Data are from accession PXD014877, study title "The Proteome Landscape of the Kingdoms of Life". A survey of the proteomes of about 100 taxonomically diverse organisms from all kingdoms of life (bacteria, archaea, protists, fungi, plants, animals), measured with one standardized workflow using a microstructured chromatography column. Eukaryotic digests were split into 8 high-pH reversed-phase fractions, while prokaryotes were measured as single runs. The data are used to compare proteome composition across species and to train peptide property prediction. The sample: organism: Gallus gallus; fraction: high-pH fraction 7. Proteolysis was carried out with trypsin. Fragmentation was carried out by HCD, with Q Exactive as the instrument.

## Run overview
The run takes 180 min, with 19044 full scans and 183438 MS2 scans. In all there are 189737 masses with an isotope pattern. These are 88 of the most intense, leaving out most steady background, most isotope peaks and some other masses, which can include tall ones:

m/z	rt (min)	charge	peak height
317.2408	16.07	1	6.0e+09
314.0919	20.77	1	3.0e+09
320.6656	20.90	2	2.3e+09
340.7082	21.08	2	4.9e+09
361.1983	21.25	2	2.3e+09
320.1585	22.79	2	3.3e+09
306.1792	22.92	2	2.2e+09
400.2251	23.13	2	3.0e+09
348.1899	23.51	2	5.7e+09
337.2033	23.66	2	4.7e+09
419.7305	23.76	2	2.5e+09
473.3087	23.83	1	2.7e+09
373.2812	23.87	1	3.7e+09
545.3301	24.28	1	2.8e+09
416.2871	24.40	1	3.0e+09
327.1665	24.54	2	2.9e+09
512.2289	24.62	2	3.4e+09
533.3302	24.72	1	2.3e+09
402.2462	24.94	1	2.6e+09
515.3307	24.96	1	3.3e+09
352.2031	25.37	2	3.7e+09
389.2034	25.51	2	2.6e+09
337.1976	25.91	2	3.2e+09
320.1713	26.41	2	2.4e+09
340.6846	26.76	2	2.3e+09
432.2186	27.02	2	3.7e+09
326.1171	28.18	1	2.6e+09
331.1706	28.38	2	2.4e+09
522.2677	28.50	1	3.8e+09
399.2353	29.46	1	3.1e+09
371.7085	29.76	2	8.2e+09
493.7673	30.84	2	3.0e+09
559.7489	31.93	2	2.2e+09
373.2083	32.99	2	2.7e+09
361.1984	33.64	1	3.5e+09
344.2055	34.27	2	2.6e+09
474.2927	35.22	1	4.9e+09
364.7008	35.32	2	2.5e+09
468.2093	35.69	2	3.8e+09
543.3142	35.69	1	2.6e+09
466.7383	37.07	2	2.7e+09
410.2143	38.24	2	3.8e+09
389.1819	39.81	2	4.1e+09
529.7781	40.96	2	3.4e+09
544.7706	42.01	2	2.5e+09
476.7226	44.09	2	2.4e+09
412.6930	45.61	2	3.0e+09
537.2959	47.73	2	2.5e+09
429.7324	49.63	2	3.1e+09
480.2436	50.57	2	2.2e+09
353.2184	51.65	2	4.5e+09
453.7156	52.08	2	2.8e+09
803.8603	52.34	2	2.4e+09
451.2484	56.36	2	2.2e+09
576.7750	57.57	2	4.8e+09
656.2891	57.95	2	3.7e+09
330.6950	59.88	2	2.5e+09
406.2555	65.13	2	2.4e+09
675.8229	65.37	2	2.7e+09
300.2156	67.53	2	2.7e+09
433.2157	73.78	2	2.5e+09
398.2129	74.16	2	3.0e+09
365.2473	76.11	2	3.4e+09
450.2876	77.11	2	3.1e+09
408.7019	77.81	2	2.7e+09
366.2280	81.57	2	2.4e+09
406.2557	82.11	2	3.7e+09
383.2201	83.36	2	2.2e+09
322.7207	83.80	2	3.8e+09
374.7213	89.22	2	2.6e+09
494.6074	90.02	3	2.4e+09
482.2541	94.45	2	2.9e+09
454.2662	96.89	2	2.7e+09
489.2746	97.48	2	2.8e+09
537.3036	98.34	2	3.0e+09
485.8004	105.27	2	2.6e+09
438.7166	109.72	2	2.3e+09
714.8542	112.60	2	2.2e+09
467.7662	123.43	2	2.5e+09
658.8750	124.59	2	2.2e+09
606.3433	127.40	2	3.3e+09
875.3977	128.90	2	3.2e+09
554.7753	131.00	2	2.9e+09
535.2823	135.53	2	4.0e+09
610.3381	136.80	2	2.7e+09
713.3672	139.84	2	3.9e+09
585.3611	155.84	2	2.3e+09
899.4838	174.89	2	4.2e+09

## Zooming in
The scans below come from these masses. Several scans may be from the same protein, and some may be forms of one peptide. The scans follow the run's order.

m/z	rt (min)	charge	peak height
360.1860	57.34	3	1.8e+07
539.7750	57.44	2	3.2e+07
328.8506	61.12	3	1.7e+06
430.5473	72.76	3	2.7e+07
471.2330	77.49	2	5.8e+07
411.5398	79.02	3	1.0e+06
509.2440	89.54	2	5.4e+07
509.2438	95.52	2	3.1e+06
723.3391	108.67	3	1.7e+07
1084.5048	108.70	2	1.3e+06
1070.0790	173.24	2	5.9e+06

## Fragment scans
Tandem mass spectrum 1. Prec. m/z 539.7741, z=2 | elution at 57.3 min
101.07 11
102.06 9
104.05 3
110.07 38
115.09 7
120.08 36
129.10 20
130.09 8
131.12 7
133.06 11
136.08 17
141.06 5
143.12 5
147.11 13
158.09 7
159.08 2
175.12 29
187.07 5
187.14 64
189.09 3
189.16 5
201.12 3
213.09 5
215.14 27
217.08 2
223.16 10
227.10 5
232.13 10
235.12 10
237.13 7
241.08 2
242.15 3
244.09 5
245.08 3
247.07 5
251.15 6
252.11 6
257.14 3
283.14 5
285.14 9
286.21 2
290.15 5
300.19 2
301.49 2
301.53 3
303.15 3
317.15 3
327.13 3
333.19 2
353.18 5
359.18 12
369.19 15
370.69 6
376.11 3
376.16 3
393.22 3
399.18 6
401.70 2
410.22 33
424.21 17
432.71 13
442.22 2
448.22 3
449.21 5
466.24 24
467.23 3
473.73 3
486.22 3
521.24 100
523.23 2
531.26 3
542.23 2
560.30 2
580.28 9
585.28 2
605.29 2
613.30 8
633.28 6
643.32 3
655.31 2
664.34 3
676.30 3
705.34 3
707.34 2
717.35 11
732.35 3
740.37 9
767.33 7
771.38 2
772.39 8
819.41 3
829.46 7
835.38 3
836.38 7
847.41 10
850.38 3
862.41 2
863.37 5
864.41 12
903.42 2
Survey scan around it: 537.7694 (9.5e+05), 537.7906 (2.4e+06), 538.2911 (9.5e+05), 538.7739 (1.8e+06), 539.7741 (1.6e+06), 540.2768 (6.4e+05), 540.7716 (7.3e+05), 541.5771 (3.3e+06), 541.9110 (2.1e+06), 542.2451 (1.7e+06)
Matches:
  TLFHNPHVN (99%)
Identified fragments: y(1) +N = 133.06, y(2) +V = 232.13, y(3) +H = 369.19, y(4) +P = 466.24, y(5) +N = 580.28, y(6) +H = 717.35, y(6)^2+ = 359.18, y(7) +F = 864.41, y(7)^2+ = 432.71, b(2) +TL = 215.14, b(5) +FHN = 613.30, b(7)^2+ +PH = 424.21, y(4)-17 = 449.21, a(2) = 187.14, parent-17^2+ = 531.26, internal FHN = 399.18, internal HNPH = 486.22, imm H = 110.07, imm F = 120.08

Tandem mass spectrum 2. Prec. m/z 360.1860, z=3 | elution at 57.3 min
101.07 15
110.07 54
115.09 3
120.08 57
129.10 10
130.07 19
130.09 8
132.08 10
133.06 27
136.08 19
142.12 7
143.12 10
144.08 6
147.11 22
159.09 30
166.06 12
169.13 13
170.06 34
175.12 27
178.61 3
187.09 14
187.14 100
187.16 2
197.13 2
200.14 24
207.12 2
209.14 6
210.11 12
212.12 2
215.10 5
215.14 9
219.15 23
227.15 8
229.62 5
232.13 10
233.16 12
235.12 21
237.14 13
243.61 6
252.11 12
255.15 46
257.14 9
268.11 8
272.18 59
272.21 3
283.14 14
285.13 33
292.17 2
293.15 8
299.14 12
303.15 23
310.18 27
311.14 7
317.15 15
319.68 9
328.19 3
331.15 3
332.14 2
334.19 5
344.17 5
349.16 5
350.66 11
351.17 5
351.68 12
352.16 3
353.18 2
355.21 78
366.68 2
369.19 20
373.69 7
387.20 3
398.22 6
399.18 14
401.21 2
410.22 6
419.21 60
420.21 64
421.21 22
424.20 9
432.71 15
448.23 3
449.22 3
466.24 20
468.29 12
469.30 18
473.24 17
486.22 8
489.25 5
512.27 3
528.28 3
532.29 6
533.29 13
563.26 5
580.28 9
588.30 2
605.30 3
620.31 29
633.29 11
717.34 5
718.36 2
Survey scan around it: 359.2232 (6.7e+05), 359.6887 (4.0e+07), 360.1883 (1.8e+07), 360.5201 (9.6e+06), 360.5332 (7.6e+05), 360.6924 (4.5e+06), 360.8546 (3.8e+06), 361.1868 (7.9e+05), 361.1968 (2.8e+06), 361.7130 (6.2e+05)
The same neutral mass as scan 1, at another charge and at about the same time. Shared peaks include scan 1's b(2), y(1), y(2), y(3), y(4), y(5), y(6) and y(7)^2+.
Matches:
  TLFHNPHVN (99%)
Identified fragments: y(1) +N = 133.06, y(2) +V = 232.13, y(3) +H = 369.19, y(4) +P = 466.24, y(5) +N = 580.28, y(6) +H = 717.34, y(7)^2+ +F = 432.71, y(8)^2+ +L = 489.25, b(2) +TL = 215.14, y(2)-17 = 215.10, y(3)-17 = 352.16, y(4)-18 = 448.23, y(4)-17 = 449.22, y(5)-17 = 563.26, y(6)-17^2+ = 350.66, y(7)-17^2+ = 424.20, b(2)-18 = 197.13, a(2) = 187.14, internal PHV = 334.19, internal HNP = 349.16, internal LFH = 398.22, internal FHN = 399.18, internal HNPH = 486.22, imm H = 110.07, imm F = 120.08

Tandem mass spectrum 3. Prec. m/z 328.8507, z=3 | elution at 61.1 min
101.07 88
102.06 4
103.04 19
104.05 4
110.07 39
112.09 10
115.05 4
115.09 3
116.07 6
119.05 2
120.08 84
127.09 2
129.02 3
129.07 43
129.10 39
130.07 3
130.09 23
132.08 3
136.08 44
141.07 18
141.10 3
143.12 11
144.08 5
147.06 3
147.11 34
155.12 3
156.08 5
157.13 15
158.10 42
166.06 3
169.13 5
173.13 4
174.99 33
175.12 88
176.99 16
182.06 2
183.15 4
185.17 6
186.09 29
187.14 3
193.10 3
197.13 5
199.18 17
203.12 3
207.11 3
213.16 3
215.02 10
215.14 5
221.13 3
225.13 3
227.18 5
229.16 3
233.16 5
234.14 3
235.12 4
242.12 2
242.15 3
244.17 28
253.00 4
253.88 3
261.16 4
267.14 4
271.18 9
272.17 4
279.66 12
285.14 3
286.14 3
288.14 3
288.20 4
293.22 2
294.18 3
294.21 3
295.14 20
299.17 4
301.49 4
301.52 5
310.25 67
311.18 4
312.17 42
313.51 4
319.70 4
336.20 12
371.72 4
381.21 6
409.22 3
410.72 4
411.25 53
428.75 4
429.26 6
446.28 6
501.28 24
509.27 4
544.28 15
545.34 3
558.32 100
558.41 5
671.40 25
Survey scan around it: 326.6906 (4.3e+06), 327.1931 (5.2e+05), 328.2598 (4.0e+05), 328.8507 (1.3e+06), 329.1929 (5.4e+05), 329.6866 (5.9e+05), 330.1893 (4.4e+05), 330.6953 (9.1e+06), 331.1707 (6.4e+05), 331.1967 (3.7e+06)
Matches:
  AGAGGIFVHR (99%)
Identified fragments: y(1) +R = 175.12, y(3) +VH = 411.25, y(4) +F = 558.32, y(4)^2+ = 279.66, y(5) +I = 671.40, y(5)^2+ = 336.20, y(8)^2+ +AGG = 428.75, b(2) +AG = 129.07, b(6)-18 = 409.22, a(2) = 101.07, internal GG = 115.05, internal GAG = 186.09, internal AGGI = 299.17, imm H = 110.07, imm R-17 = 112.09, imm F = 120.08, b(2) iso1 = 130.07

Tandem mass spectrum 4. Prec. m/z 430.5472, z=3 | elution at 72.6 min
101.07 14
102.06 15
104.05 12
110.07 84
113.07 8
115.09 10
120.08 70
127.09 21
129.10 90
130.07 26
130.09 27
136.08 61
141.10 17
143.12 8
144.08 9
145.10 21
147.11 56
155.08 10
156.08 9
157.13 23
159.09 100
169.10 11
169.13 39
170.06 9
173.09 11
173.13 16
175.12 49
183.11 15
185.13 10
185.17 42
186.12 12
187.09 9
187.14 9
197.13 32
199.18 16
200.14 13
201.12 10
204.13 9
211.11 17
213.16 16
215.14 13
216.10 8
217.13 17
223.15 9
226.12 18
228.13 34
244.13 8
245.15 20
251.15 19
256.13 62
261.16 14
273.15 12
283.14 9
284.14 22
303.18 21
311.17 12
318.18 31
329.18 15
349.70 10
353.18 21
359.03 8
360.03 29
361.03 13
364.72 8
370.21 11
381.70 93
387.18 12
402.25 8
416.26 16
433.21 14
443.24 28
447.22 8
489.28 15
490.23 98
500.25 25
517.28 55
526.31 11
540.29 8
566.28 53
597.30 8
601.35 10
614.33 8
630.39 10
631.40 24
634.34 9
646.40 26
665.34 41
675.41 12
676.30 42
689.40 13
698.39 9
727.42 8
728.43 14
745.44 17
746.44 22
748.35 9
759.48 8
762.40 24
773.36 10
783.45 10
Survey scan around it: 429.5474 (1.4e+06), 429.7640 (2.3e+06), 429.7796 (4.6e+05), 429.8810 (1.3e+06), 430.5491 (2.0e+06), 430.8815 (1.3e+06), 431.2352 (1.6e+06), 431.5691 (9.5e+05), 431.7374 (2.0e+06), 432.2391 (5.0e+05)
Matches:
  SK[Carbamidomethyl]PFPWGDGNK (55%)
  [Carbamidomethyl]-SKPFPWGDGNK (20%)
  something unlisted (25%)
These differ only in where the modification sits.
Identified fragments, assuming the first: y(1) +K = 147.11, y(2) +N = 261.16, y(3) +G = 318.18, y(4) +D = 433.21, y(5) +G = 490.23, y(6) +W = 676.30, y(7) +P = 773.36, y(7)^2+ = 387.18, b(2) +SK[Carbamidomethyl] = 273.15, b(3) +P = 370.21, b(4) +F = 517.28, b(5) +P = 614.33, y(1)-18 = 129.10, y(1)-17 = 130.09, y(2)-17 = 244.13, b(2)-17 = 256.13, b(3)-17 = 353.18, b(4)-17 = 500.25, b(5)-17 = 597.30, a(4) = 489.28, imm F = 120.08, imm W = 159.09

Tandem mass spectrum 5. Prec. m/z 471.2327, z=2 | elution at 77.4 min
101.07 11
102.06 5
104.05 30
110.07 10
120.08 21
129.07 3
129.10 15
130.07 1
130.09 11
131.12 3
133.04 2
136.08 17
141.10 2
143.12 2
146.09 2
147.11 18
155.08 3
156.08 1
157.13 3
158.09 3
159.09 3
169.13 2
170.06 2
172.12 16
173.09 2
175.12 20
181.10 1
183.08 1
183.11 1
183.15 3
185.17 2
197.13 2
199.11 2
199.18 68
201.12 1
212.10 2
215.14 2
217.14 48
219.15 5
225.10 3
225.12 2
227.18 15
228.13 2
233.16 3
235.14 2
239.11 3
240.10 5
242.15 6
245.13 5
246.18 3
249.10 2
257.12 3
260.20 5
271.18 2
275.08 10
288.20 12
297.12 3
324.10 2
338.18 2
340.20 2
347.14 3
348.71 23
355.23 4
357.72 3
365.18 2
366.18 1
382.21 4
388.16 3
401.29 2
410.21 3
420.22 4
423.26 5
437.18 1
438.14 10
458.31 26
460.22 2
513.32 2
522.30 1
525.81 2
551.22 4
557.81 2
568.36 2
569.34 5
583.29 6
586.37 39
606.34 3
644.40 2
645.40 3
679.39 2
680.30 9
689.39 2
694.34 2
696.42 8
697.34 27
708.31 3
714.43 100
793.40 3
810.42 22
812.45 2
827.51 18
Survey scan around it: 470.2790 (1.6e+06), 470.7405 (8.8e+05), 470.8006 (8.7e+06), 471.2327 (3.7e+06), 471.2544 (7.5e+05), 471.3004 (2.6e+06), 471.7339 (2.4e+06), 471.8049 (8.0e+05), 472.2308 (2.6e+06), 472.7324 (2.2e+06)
Matches:
  MLNC[Carbamidomethyl]YLK (99%)
Identified fragments: y(1) +K = 147.11, y(2) +L = 260.20, y(3) +Y = 423.26, y(4) +C[Carbamidomethyl] = 583.29, y(5) +N = 697.34, y(6) +L = 810.42, b(2) +ML = 245.13, y(1)-18 = 129.10, y(1)-17 = 130.09, y(6)-17 = 793.40, a(2) = 217.14, internal LNC[Carbamidomethyl] = 388.16, internal C[Carbamidomethyl]YL = 437.18, internal NC[Carbamidomethyl]Y = 438.14, imm M = 104.05, imm C(cam) = 133.04, imm Y = 136.08

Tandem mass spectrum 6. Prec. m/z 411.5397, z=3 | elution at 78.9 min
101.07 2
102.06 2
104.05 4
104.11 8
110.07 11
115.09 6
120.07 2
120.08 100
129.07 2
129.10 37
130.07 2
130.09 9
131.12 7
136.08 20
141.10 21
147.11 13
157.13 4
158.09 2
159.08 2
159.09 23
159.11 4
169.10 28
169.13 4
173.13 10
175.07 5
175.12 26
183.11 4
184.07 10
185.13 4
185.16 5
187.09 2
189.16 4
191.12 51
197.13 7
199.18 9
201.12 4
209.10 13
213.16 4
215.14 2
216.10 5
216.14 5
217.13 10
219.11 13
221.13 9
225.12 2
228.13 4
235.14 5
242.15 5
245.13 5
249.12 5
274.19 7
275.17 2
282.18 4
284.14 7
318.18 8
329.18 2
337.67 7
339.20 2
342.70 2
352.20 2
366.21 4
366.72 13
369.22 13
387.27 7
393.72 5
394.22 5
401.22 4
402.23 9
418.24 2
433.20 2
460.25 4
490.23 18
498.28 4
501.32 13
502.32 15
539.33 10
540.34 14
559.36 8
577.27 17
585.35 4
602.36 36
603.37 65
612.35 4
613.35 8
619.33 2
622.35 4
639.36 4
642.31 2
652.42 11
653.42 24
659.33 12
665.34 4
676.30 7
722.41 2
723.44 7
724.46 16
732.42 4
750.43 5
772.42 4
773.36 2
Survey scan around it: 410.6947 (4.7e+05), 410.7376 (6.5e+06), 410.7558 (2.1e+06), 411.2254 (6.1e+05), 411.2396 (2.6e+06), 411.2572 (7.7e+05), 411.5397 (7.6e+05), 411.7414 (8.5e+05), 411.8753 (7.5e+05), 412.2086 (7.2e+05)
Matches:
  SKPFPWGDGNK (99%)
Identified fragments: y(1) +K = 147.11, y(3) +GN = 318.18, y(4) +D = 433.20, y(5) +G = 490.23, y(6) +W = 676.30, y(7) +P = 773.36, b(2) +SK = 216.14, b(4) +PF = 460.25, y(1)-18 = 129.10, y(1)-17 = 130.09, imm F = 120.08, imm W = 159.09

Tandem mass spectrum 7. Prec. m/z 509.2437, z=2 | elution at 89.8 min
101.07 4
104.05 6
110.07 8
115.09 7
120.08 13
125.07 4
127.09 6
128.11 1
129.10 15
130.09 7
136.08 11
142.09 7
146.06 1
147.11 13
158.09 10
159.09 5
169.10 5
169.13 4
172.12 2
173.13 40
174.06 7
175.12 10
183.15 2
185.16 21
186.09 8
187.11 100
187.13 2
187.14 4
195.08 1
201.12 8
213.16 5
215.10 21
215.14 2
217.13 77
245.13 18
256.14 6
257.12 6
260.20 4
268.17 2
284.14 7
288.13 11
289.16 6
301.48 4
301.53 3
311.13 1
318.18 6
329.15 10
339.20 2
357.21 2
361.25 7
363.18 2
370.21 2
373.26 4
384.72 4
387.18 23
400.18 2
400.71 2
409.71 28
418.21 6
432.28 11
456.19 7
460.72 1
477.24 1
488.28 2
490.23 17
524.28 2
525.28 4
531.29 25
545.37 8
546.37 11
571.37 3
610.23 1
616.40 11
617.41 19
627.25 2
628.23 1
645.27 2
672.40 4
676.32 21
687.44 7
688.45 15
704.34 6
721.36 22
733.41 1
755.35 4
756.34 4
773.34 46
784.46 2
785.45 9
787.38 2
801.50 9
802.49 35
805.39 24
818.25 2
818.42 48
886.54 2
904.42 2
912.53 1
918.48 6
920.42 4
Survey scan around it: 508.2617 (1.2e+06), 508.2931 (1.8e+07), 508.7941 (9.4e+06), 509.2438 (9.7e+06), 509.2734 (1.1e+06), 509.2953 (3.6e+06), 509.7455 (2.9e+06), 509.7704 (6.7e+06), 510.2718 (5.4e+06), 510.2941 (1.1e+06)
Compared with scan 6, the neutral mass is about 215.12 Da lighter. Recurring here: that scan's y(1), y(3) and y(5). Moved by the same mass: scan 6's b(4) to 245.13 (b(2) here).
Matches:
  PFPWGDGNK (80%)
  something unlisted (20%)
Identified fragments: y(1) +K = 147.11, y(3) +GN = 318.18, y(5) +GD = 490.23, y(7)^2+ +PW = 387.18, y(8) +F = 920.42, y(8)^2+ = 460.72, b(2) +PF = 245.13, y(1)-18 = 129.10, y(1)-17 = 130.09, y(7)-18 = 755.35, y(7)-17 = 756.34, a(2) = 217.13, internal PWGD = 456.19, internal PWGDGN = 627.25, imm F = 120.08, imm W = 159.09

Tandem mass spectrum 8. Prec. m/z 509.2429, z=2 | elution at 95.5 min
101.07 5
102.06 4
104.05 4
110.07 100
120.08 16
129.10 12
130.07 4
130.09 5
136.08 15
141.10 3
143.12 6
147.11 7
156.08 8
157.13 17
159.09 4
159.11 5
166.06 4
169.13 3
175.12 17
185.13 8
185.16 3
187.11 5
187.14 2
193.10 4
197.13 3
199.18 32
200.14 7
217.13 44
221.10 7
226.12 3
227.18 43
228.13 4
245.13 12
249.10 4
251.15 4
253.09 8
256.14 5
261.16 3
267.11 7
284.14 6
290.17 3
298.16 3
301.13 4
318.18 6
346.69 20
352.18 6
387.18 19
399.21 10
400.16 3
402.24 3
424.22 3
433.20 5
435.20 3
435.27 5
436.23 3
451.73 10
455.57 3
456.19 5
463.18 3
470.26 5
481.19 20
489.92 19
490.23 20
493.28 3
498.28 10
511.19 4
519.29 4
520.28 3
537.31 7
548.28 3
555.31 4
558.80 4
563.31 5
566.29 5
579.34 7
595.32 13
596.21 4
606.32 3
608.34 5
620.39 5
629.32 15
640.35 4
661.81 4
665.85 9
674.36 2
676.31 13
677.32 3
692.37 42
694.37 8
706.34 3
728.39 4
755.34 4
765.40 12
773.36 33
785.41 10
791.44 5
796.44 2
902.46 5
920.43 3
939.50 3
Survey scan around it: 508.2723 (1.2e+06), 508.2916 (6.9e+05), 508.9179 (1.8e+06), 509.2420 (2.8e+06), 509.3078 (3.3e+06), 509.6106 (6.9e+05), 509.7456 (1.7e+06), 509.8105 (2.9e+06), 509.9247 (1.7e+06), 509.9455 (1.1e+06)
Relative to scan 6, this peptide measures about 215.13 Da lighter. The peaks in common include that scan's y(1), y(3), y(4), y(5), y(6) and y(7). Shifted by that mass: scan 6's b(4) to 245.13 (b(2) here).
Matches:
  PFPWGDGNK (99%)
Identified fragments: y(1) +K = 147.11, y(2) +N = 261.16, y(3) +G = 318.18, y(4) +D = 433.20, y(5) +G = 490.23, y(6) +W = 676.31, y(7) +P = 773.36, y(7)^2+ = 387.18, y(8) +F = 920.43, b(2) +PF = 245.13, y(1)-18 = 129.10, y(1)-17 = 130.09, a(2) = 217.13, internal PWGD = 456.19, imm F = 120.08, imm W = 159.09

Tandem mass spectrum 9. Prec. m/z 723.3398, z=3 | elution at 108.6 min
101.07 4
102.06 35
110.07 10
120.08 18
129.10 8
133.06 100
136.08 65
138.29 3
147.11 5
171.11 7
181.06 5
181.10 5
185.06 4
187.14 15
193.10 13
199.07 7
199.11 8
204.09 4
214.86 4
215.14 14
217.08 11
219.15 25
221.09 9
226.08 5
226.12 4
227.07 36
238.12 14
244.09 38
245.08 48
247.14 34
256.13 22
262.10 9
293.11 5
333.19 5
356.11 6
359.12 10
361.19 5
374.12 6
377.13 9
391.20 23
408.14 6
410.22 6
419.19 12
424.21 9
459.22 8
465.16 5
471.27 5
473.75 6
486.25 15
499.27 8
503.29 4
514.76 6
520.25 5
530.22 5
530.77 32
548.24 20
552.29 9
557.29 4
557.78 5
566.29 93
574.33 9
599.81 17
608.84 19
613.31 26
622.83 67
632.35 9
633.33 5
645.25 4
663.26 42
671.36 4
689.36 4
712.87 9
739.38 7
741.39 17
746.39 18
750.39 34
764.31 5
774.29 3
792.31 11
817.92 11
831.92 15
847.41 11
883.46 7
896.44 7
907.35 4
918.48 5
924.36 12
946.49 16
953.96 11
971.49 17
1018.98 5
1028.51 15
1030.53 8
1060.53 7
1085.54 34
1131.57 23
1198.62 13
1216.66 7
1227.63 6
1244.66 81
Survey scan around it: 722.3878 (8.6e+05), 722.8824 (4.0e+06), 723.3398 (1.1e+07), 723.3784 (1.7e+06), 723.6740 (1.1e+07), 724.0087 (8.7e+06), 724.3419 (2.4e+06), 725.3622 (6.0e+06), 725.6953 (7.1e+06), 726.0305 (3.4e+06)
Compared with scan 1, the neutral mass is about 1089.46 Da heavier. Shared peaks include that scan's b(2), b(5), b(7)^2+ and y(1).
Matches:
  TLFHNPHVNALPTGYEDEN (99%)
Identified fragments: y(1) +N = 133.06, y(2) +E = 262.10, y(3) +D = 377.13, y(8) = 924.36, b(2) +TL = 215.14, b(4) +FH = 499.27, b(5) +N = 613.31, b(7)^2+ +PH = 424.21, b(8) +V = 946.49, b(8)^2+ = 473.75, b(9) +N = 1060.53, b(9)^2+ = 530.77, b(10) +A = 1131.57, b(10)^2+ = 566.29, b(11) +L = 1244.66, b(11)^2+ = 622.83, b(12)^2+ +P = 671.36, b(14)^2+ +TG = 750.39, b(15)^2+ +Y = 831.92, b(16)^2+ +E = 896.44, b(17)^2+ +D = 953.96, y(2)-18 = 244.09, y(2)-17 = 245.08, y(3)-18 = 359.12, b(10)-18^2+ = 557.29, b(10)-17^2+ = 557.78, b(11)-17 = 1227.63, b(13)-18^2+ = 712.87, b(14)-18^2+ = 741.39, a(2) = 187.14, a(4) = 471.27, a(11) = 1216.66, internal PT-28 = 171.11, internal PT-18 = 181.10, internal GY-28 = 193.10, internal PT = 199.11, internal GY = 221.09, internal PTG-18 = 238.12, internal PTG = 256.13, internal YE = 293.11, internal EDE-18 = 356.11, internal EDE = 374.12, internal YED = 408.14, internal PTGY = 419.19, internal GYED = 465.16, internal PTGYE = 548.24, internal PHVNAL = 632.35, internal PTGYED = 663.26, imm E = 102.06, imm H = 110.07, imm F = 120.08, imm Y = 136.08

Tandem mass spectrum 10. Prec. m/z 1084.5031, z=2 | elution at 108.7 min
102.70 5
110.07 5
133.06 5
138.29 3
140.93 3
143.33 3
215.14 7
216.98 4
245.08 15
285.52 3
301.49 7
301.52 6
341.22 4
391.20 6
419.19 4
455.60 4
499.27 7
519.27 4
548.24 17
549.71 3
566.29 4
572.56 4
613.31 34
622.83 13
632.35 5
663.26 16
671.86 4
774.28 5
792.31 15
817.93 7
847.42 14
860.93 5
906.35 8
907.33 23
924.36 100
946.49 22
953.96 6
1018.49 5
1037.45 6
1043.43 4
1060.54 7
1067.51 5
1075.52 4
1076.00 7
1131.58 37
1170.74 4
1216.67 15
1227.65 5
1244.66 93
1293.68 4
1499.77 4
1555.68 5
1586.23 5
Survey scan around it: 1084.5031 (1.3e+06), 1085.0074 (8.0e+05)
Same neutral mass as scan 9, at another charge and at about the same time. The peaks in common include that scan's b(9), b(10), b(10)^2+, b(11), b(11)^2+, b(17)^2+, y(1) and y(8).
Matches:
  TLFHNPHVNALPTGYEDEN (99%)
Identified fragments: y(1) +N = 133.06, y(8) = 924.36, y(9) +L = 1037.45, y(14) = 1555.68, b(2) +TL = 215.14, b(4) +FH = 499.27, b(5) +N = 613.31, b(7) +PH = 847.42, b(8) +V = 946.49, b(9) +N = 1060.54, b(10) +A = 1131.58, b(10)^2+ = 566.29, b(11) +L = 1244.66, b(11)^2+ = 622.83, b(14) +PTG = 1499.77, b(17)^2+ +YED = 953.96, b(18)^2+ +E = 1018.49, y(2)-17 = 245.08, y(8)-18 = 906.35, y(8)-17 = 907.33, b(11)-17 = 1227.65, a(11) = 1216.67, parent-18^2+ = 1075.52, parent-17^2+ = 1076.00, internal PTGY = 419.19, internal PHVNA = 519.27, internal PTGYE = 548.24, internal PHVNAL = 632.35, internal PTGYED = 663.26, imm H = 110.07

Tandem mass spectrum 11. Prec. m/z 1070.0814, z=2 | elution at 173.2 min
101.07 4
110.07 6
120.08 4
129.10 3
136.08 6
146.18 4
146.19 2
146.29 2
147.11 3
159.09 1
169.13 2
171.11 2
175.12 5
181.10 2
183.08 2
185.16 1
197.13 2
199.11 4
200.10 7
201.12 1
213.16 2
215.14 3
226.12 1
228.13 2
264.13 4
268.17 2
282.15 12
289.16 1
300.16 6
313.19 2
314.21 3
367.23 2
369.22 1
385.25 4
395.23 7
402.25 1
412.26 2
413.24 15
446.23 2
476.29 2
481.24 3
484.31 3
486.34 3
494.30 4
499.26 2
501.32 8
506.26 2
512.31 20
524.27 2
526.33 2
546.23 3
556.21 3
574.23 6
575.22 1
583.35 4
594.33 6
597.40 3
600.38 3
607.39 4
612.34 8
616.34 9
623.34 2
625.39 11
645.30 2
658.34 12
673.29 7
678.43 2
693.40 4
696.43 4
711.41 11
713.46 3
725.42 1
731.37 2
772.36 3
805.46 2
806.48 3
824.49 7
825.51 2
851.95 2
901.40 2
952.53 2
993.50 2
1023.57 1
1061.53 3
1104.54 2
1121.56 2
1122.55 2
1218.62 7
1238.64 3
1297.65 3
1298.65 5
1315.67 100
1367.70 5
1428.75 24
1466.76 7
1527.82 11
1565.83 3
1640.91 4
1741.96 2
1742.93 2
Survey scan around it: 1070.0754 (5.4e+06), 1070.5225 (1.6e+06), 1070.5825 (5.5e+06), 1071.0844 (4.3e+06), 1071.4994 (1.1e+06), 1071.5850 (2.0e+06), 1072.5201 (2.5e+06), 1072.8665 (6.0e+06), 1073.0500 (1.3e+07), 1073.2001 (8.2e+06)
Matches:
  AQPTTLVLPPQYVDDVINR (90%)
Identified fragments: y(1) +R = 175.12, y(2) +N = 289.16, y(3) +I = 402.25, y(4) +V = 501.32, y(5) +D = 616.34, y(6) +D = 731.37, y(8) +YV = 993.50, y(9) +Q = 1121.56, y(10) +P = 1218.62, y(11) +P = 1315.67, y(11)^2+ = 658.34, y(12) +L = 1428.75, y(13) +V = 1527.82, y(14) +L = 1640.91, y(15) +T = 1741.96, b(2) +AQ = 200.10, b(5) +PTT = 499.26, b(6) +L = 612.34, b(7) +V = 711.41, b(8) +L = 824.49, y(9)-17 = 1104.54, y(11)-18 = 1297.65, y(11)-17 = 1298.65, b(2)-17 = 183.08, b(5)-18 = 481.24, b(6)-18 = 594.33, b(7)-18 = 693.40, b(8)-18 = 806.48, internal PT-28 = 171.11, internal PT-18 = 181.10, internal LV-28 = 185.16, internal TL-18 = 197.13, internal PT = 199.11, internal LV = 213.16, internal TL = 215.14, internal QP = 226.12, internal IN = 228.13, internal PTT-18 = 282.15, internal PTT = 300.16, internal TLV = 314.21, internal PTTL = 413.24, internal PTTLV = 512.31, internal PTTLVL = 625.39, imm Q = 101.07, imm Y = 136.08

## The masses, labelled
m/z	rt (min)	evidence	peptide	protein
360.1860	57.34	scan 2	TLFHNPHVN	COX6A1 (or a close relative)
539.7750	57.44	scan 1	TLFHNPHVN	COX6A1 (or a close relative)
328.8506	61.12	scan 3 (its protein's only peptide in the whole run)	AGAGGIFVHR	ndufv2 (rests on one peptide)
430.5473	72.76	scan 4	SK[Carbamidomethyl]PFPWGDGNK (uncertain)	COX6A1, if the peptide is right
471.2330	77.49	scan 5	MLNC[Carbamidomethyl]YLK	COX6A1
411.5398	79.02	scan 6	SKPFPWGDGNK	COX6A1
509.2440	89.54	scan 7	PFPWGDGNK (uncertain)	COX6A1, if the peptide is right
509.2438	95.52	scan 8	PFPWGDGNK	COX6A1
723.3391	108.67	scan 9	TLFHNPHVNALPTGYEDEN	COX6A1
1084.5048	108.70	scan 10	TLFHNPHVNALPTGYEDEN	COX6A1
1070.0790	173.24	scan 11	AQPTTLVLPPQYVDDVINR	MED27

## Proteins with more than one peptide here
- Scans 1, 2, 5, 6, 8, 9 and 10: 5 peptides of Cytochrome c oxidase subunit (COX6A1, A0A8V0ZC01). These scans cover residues 26-32 and 52-81 of its 81 residues. 1 of the peptides could also come from a close relative. Scans 4 and 7 may belong here too.